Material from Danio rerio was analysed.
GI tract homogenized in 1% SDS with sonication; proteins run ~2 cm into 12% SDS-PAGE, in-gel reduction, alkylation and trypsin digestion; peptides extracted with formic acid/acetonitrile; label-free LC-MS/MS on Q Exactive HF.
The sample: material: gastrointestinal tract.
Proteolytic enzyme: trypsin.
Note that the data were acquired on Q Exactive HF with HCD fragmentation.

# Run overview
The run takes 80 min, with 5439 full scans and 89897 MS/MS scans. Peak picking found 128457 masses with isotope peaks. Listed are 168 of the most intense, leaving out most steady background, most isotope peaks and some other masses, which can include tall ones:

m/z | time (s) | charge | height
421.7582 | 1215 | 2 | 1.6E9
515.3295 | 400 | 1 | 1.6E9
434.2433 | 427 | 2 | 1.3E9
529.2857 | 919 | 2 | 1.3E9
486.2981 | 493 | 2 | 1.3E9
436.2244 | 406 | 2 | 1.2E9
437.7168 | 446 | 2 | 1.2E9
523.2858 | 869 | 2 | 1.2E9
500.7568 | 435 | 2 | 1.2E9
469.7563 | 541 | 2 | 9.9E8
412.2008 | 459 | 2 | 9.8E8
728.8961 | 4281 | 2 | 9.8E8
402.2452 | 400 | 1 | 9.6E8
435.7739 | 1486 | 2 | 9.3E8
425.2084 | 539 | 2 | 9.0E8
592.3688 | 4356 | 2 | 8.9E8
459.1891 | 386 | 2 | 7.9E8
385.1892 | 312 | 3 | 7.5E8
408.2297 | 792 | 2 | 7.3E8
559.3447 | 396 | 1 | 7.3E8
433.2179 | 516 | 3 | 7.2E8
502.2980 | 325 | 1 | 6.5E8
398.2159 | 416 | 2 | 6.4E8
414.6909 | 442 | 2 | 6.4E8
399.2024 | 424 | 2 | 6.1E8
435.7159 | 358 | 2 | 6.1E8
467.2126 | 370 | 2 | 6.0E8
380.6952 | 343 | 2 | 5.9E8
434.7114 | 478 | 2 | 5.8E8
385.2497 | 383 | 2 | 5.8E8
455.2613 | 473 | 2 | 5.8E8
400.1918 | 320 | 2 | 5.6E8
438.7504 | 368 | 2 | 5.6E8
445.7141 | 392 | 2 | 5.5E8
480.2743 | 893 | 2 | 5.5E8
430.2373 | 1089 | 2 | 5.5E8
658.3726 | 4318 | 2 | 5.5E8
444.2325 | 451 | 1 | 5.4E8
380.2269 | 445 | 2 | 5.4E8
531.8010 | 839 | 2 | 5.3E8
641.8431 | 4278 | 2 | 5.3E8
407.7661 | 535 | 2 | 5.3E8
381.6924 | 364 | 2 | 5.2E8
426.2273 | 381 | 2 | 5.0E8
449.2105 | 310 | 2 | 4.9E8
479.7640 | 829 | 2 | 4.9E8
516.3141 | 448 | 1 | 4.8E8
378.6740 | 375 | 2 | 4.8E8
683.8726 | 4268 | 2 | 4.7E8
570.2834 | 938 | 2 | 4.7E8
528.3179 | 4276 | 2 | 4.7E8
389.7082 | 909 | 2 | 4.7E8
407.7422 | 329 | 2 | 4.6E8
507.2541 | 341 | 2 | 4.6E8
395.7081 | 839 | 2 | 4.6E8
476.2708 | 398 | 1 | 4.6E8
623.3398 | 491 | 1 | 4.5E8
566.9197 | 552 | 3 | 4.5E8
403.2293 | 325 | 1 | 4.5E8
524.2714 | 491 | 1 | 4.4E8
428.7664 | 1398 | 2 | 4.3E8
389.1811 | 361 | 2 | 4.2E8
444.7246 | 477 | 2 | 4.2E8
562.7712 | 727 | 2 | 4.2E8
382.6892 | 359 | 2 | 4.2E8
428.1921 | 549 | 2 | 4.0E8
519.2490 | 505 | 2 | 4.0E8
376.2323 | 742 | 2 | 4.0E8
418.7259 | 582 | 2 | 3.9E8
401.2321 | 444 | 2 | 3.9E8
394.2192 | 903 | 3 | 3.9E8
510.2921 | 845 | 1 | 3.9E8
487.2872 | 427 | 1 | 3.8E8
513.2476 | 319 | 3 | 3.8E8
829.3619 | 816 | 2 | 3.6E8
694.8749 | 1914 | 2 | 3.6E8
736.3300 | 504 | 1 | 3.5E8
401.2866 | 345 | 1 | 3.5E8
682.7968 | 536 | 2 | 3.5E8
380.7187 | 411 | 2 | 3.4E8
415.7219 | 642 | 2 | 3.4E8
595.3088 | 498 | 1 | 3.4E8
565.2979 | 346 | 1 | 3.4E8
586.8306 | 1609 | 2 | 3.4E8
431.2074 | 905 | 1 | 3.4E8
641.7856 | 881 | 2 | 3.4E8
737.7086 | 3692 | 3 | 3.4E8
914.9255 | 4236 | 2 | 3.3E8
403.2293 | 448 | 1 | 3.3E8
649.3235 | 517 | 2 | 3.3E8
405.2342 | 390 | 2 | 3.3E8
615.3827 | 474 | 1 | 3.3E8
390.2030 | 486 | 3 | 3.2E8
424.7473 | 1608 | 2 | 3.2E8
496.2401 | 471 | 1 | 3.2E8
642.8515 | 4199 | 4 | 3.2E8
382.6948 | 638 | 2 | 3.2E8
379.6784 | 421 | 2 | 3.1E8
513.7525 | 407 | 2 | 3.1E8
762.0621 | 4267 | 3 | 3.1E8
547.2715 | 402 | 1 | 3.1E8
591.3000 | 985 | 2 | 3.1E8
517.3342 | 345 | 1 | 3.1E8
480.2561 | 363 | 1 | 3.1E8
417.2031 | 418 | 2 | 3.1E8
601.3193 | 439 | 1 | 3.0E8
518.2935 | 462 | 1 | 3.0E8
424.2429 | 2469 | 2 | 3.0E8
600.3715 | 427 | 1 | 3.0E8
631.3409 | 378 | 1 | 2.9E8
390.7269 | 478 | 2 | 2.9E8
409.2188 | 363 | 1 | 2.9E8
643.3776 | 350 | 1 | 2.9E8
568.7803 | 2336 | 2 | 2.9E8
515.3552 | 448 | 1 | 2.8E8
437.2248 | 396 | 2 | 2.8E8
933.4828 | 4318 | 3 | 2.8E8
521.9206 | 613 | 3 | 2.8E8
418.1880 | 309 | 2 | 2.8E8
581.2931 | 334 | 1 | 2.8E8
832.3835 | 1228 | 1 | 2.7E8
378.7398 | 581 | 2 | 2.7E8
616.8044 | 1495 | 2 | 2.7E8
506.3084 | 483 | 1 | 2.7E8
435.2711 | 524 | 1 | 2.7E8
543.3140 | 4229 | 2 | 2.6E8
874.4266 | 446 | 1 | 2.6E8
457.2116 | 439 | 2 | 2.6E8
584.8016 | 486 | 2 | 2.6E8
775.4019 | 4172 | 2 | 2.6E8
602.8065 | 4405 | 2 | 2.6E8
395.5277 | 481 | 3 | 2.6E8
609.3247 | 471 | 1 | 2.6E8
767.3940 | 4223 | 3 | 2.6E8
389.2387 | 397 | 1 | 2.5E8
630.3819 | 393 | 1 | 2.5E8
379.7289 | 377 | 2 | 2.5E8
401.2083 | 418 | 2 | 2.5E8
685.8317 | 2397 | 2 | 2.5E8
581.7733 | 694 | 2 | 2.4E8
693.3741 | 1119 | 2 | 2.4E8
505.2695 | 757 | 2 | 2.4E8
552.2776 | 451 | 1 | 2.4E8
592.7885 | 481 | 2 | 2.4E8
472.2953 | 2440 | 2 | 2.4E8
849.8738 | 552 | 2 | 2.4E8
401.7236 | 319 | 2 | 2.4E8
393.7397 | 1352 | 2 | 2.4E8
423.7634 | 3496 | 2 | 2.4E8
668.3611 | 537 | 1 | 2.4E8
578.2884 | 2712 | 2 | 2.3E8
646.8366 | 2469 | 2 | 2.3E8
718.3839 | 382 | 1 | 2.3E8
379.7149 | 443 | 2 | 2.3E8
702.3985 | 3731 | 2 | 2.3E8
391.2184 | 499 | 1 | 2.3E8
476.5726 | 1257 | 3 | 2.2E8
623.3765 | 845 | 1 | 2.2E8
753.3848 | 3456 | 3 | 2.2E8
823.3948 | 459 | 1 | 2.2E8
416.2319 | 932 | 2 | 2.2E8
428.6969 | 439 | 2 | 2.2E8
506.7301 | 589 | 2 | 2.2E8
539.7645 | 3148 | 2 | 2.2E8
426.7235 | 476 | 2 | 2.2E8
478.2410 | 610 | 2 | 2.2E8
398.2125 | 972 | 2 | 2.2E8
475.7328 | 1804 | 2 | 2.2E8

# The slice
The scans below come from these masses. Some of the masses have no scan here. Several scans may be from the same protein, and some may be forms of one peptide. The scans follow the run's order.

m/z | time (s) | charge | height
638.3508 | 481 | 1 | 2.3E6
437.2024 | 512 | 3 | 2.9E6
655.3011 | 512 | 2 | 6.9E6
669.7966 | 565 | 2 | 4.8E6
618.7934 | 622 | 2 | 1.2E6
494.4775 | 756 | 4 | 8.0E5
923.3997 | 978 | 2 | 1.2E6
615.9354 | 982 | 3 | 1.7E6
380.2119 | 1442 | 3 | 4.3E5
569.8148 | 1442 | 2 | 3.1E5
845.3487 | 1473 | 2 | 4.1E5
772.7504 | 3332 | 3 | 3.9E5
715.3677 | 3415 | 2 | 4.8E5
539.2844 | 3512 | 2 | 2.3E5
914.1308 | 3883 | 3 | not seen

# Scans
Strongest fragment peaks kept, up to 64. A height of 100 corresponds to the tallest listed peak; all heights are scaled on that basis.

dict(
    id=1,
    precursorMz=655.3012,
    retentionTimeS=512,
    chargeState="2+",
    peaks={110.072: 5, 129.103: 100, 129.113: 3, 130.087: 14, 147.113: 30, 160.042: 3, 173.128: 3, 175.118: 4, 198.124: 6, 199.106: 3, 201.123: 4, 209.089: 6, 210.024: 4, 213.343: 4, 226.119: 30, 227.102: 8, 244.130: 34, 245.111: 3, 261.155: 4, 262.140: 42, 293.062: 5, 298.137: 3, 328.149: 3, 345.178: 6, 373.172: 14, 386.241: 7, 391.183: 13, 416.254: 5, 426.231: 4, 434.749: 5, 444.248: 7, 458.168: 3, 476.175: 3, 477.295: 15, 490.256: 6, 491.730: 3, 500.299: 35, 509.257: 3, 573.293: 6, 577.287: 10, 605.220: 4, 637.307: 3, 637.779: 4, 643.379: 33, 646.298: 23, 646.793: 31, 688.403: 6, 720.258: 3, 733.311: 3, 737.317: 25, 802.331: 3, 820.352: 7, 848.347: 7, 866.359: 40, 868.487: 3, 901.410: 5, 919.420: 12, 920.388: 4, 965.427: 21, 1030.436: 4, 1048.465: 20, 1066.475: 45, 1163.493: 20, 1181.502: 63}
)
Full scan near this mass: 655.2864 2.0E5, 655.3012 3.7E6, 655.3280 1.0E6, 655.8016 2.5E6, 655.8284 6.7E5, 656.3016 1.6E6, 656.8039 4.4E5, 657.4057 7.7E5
Assigned peaks:
129.103  y1-H2O
1181.502  y10
1066.475  y9
262.140  y2
866.359  y7
244.130  b2
646.793  precursor-NH3++
226.119  b2-H2O
147.113  y1
737.317  y6
646.298  precursor-H2O++
965.427  y8
1163.493  b10
1048.465  b9
130.087  y1-NH3
373.172  y3-H2O
391.183  y3
919.420  b8
577.287  y5
227.102  b2-NH3
848.347  y7-H2O
444.248  b4
820.352  b7
490.256  y4
345.178  b3
573.293  b5
901.410  b8-H2O
416.254  a4
201.123  internal TV
426.231  b4-H2O
328.149  b3-NH3
245.111  y2-NH3
173.128  internal TV-CO
Match: KDTVEC[+57.0215]SVEDK
Estimated confidence: almost certain
From: Filamin-A isoform X1 (flna, A0A8M3AYA1)

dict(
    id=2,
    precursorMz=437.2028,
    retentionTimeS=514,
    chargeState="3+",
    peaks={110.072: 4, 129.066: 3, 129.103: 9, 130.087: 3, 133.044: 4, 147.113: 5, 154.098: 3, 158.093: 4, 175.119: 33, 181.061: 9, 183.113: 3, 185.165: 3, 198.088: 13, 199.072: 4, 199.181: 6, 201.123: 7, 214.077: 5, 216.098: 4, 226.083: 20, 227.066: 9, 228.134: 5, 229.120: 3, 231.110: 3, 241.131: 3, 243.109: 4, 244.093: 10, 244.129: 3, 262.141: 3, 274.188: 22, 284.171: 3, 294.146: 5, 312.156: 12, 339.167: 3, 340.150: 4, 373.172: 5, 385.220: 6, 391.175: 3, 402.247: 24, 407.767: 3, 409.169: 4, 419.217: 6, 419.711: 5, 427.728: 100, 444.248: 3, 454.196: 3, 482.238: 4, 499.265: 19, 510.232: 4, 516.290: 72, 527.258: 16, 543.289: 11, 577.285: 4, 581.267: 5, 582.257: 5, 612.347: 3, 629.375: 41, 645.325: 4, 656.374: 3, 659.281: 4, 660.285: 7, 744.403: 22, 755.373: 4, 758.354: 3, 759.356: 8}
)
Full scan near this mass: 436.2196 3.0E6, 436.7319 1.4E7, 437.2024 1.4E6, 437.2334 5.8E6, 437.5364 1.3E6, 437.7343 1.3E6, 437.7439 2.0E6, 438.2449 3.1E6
The same neutral mass as scan 1, in a different charge state and at about the same time. Recurring here: that scan's b2, b4, y1, y2, y3 and y5.
Assigned peaks:
129.103  y1-H2O
373.172  y3-H2O
582.257  b10++
147.113  y1
133.044  Imm-C(cam)
577.285  y5
262.141  y2
130.087  y1-NH3
391.175  y3
444.248  b4
244.129  b2
Match: KDTVEC[+57.0215]SVEDK
Estimated confidence: highly likely
From: Filamin-A isoform X1 (flna, A0A8M3AYA1)

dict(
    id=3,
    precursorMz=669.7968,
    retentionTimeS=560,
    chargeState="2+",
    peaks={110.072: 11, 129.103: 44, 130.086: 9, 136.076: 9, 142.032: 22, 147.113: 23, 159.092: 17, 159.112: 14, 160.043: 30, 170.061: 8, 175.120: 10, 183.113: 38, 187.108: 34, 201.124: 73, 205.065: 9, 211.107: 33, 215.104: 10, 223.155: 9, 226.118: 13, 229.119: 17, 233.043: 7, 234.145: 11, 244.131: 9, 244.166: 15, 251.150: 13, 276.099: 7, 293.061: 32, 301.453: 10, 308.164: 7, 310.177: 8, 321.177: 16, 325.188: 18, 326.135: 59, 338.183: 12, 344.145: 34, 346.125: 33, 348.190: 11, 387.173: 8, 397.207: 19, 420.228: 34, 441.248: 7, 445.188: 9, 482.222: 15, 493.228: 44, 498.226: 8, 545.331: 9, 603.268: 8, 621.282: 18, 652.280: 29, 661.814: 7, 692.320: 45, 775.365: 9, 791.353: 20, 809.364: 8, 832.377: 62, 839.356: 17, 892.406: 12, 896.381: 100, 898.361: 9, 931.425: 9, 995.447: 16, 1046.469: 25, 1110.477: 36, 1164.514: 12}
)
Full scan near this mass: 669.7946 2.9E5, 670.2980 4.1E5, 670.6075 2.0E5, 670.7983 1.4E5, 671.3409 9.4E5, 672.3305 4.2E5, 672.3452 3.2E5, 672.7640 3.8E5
Assigned peaks:
896.381  y9
201.124  a2
832.377  y9-CH4SO
326.135  b3-H2O
692.320  y7
129.103  y1-H2O
493.228  y5
1110.477  y11
344.145  b3
187.108  internal VD-CO
211.107  b2-H2O
1046.469  y11-CH4SO
147.113  y1
621.282  y6
229.119  b2
839.356  y8
321.177  y3
995.447  y10
482.222  b5-H2O
234.145  y2
215.104  internal VD
205.065  internal GM[+15.9949]
130.086  y1-NH3
498.226  y10++
603.268  y6-H2O
276.099  internal GM[+15.9949]A
Match: EVDVGM[+15.9949]AQGDSSK
Estimated confidence: almost certain
From: Filamin-A isoform X1 (flna, A0A8M3AYA1)

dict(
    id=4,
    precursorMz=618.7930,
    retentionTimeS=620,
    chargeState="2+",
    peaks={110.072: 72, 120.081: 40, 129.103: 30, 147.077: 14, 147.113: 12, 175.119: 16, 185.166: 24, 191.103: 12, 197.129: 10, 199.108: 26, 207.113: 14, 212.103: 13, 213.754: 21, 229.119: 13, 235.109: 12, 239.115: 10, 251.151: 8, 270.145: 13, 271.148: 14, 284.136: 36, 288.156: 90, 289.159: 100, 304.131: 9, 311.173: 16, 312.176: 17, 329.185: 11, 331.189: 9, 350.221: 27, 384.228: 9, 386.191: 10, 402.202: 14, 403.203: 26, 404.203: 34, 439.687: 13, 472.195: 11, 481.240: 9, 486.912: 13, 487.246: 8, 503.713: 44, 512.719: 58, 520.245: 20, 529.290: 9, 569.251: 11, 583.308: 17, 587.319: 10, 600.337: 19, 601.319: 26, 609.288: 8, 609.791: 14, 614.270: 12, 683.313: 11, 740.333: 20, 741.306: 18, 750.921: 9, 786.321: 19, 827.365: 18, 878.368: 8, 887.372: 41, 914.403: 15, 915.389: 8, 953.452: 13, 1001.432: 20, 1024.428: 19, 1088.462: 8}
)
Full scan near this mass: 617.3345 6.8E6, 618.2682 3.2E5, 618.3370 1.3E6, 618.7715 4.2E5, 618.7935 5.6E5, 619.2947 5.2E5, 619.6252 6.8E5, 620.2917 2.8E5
Assigned peaks: none made
Match: no peptide assigned
Part of the spectrum fits: FSSSSGYGGGSSR [z=2] - y1 175.119, b2 235.109, y6 520.245, y7 683.313, y8 740.333, y9 827.365, y10 914.403, y11 1001.432, y12 1088.462

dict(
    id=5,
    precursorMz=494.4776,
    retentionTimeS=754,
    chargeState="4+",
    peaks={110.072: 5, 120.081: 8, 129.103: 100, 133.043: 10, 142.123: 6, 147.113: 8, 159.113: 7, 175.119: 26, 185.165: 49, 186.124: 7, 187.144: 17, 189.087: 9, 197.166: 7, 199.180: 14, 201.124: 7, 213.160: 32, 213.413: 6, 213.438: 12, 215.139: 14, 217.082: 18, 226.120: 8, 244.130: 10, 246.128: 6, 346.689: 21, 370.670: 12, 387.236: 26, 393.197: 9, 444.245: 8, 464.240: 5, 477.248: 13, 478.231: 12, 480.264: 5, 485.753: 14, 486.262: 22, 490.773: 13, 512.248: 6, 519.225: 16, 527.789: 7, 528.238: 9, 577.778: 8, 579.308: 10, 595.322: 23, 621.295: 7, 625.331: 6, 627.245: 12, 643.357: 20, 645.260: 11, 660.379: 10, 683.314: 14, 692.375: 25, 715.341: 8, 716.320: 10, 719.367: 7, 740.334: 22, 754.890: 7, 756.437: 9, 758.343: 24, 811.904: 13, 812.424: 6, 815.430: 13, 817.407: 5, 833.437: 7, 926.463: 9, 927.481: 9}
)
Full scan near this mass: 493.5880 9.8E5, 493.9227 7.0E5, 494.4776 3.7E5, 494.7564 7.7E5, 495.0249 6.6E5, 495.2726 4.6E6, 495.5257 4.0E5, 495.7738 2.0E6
Assigned peaks:
175.119  y1
683.314  y6
244.130  b2
133.043  Imm-C(cam)
528.238  y9++
226.120  b2-H2O
444.245  b4
577.778  y10++
621.295  y11++
512.248  y4
Match: KDTVEC[+57.0215]SVEDKGNSSYR isolated at M+1
Estimated confidence: highly likely
From: Filamin-A isoform X1 (flna, A0A8M3AYA1)

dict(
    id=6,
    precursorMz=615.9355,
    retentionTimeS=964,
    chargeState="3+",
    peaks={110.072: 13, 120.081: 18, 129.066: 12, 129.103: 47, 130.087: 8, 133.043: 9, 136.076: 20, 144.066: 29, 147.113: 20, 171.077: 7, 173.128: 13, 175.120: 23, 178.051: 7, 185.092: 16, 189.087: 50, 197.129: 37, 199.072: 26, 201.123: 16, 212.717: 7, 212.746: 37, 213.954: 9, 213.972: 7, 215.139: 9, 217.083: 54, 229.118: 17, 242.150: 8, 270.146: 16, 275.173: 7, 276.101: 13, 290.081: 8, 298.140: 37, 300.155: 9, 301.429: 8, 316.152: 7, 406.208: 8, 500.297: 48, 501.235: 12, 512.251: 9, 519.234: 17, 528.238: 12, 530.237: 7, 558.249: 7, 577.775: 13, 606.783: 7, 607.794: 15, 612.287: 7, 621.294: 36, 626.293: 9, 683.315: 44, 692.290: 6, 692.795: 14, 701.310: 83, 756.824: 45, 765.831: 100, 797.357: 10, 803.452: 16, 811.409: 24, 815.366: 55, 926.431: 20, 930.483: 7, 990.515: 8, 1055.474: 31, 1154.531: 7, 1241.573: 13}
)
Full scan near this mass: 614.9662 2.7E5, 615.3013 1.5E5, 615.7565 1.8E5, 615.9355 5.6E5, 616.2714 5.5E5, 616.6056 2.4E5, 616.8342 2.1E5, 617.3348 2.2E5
Assigned peaks:
765.831  y13++
701.310  y12++
815.366  y14++
217.083  b2
189.087  a2
756.824  y13-H2O++
683.315  y6
298.140  b3-H2O
621.294  y11++
1055.474  y9
199.072  b2-H2O
811.409  y7
175.120  y1
136.076  Imm-Y
926.431  y8
519.234  y9-H2O++
229.118  internal VE
201.123  internal TV
692.795  y12-NH3++
577.775  y10++
173.128  internal TV-CO
1241.573  y11
528.238  y9++
512.251  y4
133.043  Imm-C(cam)
626.293  y5
406.208  y7++
290.081  internal EC[+57.0215]
316.152  b3
612.287  y11-H2O++
Match: DTVEC[+57.0215]SVEDKGNSSYR
Estimated confidence: almost certain
From: Filamin-A isoform X1 (flna, A0A8M3AYA1)

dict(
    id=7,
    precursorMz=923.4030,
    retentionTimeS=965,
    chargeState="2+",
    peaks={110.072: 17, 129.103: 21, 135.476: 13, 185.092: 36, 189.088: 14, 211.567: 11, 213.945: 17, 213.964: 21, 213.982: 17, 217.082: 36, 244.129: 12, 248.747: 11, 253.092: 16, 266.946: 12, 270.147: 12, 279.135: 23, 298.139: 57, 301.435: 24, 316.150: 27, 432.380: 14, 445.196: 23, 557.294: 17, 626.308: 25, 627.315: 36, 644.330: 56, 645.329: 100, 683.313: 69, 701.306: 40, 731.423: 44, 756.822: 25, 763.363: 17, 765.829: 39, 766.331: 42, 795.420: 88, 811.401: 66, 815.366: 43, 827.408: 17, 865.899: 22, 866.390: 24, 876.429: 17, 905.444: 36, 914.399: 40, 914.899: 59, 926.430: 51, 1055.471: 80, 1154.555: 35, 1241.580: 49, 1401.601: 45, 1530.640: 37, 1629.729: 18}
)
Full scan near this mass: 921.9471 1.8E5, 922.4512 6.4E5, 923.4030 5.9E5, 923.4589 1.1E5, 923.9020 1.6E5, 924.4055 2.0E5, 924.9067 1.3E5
The same neutral mass as scan 6, in a different charge state and at about the same time. Recurring here: that scan's y6, y7, y8, y9, y11, y12++, y13++ and y14++.
Assigned peaks:
1055.471  y9
683.313  y6
811.401  y7
914.899  precursor-NH3++
298.139  b3-H2O
926.430  y8
1241.580  y11
1401.601  y12
815.366  y14++
766.331  y13++ M+1
701.306  y12++
914.399  precursor-H2O++
765.829  y13++
1530.640  y13
217.082  b2
1154.555  y10
316.150  b3
756.822  y13-H2O++
445.196  b4
865.899  y15++
1629.729  y14
189.088  a2
244.129  internal DK
Match: DTVEC[+57.0215]SVEDKGNSSYR
Estimated confidence: almost certain
From: Filamin-A isoform X1 (flna, A0A8M3AYA1)

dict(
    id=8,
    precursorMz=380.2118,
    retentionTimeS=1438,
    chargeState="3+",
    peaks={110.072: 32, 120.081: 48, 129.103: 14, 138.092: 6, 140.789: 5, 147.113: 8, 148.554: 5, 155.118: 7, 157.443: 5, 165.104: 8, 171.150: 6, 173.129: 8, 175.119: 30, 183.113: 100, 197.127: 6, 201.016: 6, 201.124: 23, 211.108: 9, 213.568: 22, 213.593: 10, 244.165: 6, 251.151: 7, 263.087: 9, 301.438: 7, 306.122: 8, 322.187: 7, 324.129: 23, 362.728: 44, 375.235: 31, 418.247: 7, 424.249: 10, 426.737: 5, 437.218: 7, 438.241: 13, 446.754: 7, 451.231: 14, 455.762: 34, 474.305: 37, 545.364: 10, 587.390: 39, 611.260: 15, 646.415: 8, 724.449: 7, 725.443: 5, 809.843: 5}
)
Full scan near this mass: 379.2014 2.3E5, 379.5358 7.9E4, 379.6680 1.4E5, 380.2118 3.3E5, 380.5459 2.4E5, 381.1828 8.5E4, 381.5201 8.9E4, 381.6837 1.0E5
Assigned peaks:
362.728  y6++
587.390  y5
474.305  y4
455.762  y8++
110.072  Imm-H
375.235  y3
175.119  y1
324.129  internal GEH
201.124  a2
211.108  b2-H2O
306.122  internal GEH-H2O
446.754  y8-H2O++
251.151  internal HL
724.449  y6
418.247  y7-H2O++
437.218  internal GEHL
Match: EVGEHLVSIR
Estimated confidence: almost certain
From: a variant or close relative of Filamin-A isoform X1 (flna, A0A8M3AYA1)

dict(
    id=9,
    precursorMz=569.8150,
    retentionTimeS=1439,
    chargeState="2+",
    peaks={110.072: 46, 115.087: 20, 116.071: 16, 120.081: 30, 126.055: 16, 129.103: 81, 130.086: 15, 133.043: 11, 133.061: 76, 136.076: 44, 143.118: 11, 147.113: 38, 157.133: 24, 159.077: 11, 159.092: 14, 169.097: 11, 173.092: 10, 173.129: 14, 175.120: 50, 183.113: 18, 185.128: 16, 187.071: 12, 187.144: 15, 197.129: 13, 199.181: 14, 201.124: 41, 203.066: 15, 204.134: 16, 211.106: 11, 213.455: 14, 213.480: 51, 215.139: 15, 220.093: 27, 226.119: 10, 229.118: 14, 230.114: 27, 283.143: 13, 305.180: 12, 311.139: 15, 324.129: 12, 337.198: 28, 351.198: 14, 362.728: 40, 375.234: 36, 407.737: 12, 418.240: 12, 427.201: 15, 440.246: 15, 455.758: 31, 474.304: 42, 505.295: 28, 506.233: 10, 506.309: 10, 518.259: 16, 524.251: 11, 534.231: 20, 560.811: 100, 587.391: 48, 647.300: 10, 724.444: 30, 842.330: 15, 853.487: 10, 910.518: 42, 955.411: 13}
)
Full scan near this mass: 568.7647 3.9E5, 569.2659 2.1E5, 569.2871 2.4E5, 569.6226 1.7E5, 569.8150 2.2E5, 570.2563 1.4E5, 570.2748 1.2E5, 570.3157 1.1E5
Same neutral mass as scan 8, at another charge and at about the same time. Recurring here: that scan's y1, y3, y4, y5, y6, y6++ and y8++.
Assigned peaks:
560.811  precursor-H2O++
175.120  y1
587.391  y5
110.072  Imm-H
910.518  y8
474.304  y4
201.124  a2
362.728  y6++
375.234  y3
455.758  y8++
724.444  y6
505.295  y9++
534.231  b5-H2O
229.118  b2
324.129  internal GEH
418.240  y7-H2O++
211.106  b2-H2O
853.487  y7
Match: EVGEHLVSIR
Estimated confidence: almost certain
From: a variant or close relative of Filamin-A isoform X1 (flna, A0A8M3AYA1)

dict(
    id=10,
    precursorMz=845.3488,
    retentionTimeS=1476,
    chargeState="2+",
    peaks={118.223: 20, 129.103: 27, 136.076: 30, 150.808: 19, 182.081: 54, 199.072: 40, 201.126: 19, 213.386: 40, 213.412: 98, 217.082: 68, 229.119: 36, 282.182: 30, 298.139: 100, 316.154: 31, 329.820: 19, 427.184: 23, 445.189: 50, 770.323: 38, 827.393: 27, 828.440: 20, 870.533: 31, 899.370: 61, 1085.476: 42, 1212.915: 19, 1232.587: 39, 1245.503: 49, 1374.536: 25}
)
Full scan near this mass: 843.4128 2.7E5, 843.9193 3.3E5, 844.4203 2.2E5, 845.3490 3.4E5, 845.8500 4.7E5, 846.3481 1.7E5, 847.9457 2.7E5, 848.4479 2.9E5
Relative to scan 6, this peptide measures about 156.10 Da lighter. Shared peaks include scan 6's b2 and b3. Shifted by that mass: that scan's y8 to 770.323 (y7 here), y9 to 899.370 (y8 here), y11 to 1085.476 (y10 here).
Assigned peaks:
298.139  b3-H2O
217.082  b2
899.370  y8
182.081  y1
445.189  b4
1245.503  y11
1085.476  y10
199.072  b2-H2O
770.323  y7
229.119  internal VE
316.154  b3
136.076  Imm-Y
1374.536  y12
427.184  b4-H2O
Match: DTVEC[+57.0215]SVEDKGNSSY
Estimated confidence: almost certain
From: Filamin-A isoform X1 (flna, A0A8M3AYA1)

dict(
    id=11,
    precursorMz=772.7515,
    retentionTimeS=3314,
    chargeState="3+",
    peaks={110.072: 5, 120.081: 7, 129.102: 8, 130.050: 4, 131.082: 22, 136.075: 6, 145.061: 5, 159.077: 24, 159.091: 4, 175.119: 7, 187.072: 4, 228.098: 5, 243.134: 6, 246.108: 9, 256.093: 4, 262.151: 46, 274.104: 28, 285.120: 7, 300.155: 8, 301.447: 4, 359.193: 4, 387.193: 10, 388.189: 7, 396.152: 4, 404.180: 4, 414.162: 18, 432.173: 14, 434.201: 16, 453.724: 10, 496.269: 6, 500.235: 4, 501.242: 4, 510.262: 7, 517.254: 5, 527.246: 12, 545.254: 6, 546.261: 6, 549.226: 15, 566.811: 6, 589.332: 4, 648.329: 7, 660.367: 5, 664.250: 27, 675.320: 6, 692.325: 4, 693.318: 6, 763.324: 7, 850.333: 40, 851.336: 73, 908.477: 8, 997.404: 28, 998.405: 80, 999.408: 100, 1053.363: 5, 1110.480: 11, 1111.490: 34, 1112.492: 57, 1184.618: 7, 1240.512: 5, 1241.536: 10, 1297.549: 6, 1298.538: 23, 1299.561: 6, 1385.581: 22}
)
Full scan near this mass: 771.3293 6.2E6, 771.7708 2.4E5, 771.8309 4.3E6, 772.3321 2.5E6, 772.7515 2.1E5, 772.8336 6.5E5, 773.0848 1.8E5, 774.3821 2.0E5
Assigned peaks:
453.724  b8++
908.477  y9
129.102  y1-H2O
510.262  b9++
120.081  Imm-F
648.329  b11++
1184.618  y11
566.811  b10++
136.075  Imm-Y
110.072  Imm-H
660.367  y7
589.332  y6
Match: KPTQEGQHIIYITFAGGQISK
Estimated confidence: about even
From: Filamin-A isoform X1 (flna, A0A8M3AYA1), if the peptide is right

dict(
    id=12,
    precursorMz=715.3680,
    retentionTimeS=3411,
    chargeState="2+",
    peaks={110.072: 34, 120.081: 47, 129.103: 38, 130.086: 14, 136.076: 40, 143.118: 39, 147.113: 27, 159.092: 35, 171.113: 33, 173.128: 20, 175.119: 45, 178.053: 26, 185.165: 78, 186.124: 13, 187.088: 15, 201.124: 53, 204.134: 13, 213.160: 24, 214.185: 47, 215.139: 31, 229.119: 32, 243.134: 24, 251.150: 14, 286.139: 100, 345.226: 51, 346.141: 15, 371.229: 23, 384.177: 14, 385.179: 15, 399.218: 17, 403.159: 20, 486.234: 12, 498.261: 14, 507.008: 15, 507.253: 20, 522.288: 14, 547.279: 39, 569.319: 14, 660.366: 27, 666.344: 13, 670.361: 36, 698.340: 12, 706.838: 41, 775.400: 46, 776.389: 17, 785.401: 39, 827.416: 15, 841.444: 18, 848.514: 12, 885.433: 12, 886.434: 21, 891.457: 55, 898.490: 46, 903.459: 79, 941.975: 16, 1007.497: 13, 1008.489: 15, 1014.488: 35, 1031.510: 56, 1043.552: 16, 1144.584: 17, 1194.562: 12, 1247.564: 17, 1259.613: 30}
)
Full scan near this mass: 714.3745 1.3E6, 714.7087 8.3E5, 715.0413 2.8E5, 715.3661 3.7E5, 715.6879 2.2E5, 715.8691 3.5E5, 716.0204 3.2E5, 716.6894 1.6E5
Assigned peaks:
286.139  b3
903.459  y8
1031.510  y9
345.226  y3
775.400  y7
175.119  y1
143.118  a2
547.279  y5
1014.488  y9-NH3
171.113  b2
1259.613  y11
660.366  y6
371.229  a4
886.434  y8-NH3
507.253  y9-H2O++
1144.584  y10
399.218  b4
885.433  y8-H2O
Match: VADLQQDLSDGLR
Estimated confidence: almost certain
From: a variant or close relative of Filamin-A isoform X1 (flna, A0A8M3AYA1)

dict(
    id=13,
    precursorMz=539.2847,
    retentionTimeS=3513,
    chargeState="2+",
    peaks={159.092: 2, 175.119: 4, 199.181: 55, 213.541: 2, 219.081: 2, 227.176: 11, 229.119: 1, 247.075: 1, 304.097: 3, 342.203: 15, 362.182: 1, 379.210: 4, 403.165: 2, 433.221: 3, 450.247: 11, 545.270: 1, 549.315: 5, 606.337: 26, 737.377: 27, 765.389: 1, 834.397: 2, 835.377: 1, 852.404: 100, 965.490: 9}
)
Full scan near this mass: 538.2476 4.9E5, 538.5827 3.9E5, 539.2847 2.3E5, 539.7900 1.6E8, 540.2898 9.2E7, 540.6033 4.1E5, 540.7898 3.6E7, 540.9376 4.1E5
Assigned peaks: none made
Match: none found
Part of the spectrum fits: LIDMGVAGFR [z=2] - y1 175.119, b2 227.176, b3 342.203, y3 379.210, y4 450.247, y5 549.315, y6 606.337, y7 737.377, y8 852.404, y9 965.490

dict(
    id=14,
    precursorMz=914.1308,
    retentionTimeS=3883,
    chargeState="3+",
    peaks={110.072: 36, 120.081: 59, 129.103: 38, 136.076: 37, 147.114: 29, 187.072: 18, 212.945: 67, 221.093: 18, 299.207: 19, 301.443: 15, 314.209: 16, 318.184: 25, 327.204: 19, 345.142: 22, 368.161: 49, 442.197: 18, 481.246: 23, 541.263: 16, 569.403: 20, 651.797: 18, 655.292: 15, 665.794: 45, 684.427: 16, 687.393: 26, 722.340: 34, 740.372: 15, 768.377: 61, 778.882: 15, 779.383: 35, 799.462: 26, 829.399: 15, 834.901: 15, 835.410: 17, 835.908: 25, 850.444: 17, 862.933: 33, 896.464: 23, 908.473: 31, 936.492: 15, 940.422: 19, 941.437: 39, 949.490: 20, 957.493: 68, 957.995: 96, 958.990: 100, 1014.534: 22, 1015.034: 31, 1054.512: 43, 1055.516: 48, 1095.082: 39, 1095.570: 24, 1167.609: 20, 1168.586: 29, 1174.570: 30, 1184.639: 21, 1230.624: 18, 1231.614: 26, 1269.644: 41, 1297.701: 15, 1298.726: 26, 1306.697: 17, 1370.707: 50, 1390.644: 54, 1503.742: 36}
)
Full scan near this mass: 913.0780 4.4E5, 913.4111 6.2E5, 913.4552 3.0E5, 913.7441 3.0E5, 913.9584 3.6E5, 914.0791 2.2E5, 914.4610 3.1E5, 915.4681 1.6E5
Assigned peaks:
120.081  Imm-F
665.794  b11++
129.103  y1-H2O
136.076  Imm-Y
110.072  Imm-H
722.340  b12++
908.473  y9
147.114  y1
1184.639  y11
1167.609  y11-NH3
778.882  b13++
1297.701  y12
Match: C[+57.0215]TYKPTQEGQHIIYITFAGGQISK
Estimated confidence: about even
From: Filamin-A isoform X1 (flna, A0A8M3AYA1), if the peptide is right

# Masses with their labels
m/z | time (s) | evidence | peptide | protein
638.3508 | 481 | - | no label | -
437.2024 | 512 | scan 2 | KDTVEC[+57.0215]SVEDK | flna
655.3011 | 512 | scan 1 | KDTVEC[+57.0215]SVEDK | flna
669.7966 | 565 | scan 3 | EVDVGM[+15.9949]AQGDSSK | flna
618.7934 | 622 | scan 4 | no label | -
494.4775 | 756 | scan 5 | KDTVEC[+57.0215]SVEDKGNSSYR isolated at M+1 | flna
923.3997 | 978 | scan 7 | DTVEC[+57.0215]SVEDKGNSSYR | flna
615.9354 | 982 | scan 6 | DTVEC[+57.0215]SVEDKGNSSYR | flna
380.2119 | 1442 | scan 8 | EVGEHLVSIR | a variant or close relative of flna
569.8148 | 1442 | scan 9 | EVGEHLVSIR | a variant or close relative of flna
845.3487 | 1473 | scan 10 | DTVEC[+57.0215]SVEDKGNSSY | flna
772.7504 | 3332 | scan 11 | KPTQEGQHIIYITFAGGQISK (uncertain) | flna, if the peptide is right
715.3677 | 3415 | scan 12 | VADLQQDLSDGLR | a variant or close relative of flna
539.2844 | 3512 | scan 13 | no label | -
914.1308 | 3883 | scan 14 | C[+57.0215]TYKPTQEGQHIIYITFAGGQISK (uncertain) | flna, if the peptide is right

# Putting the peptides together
- Scans 1, 2, 3, 5, 6, 7, 8, 9, 10 and 12: 7 peptides of Filamin-A isoform X1 (flna, A0A8M3AYA1) or of its close relatives. Scans 11 and 14 may belong here too.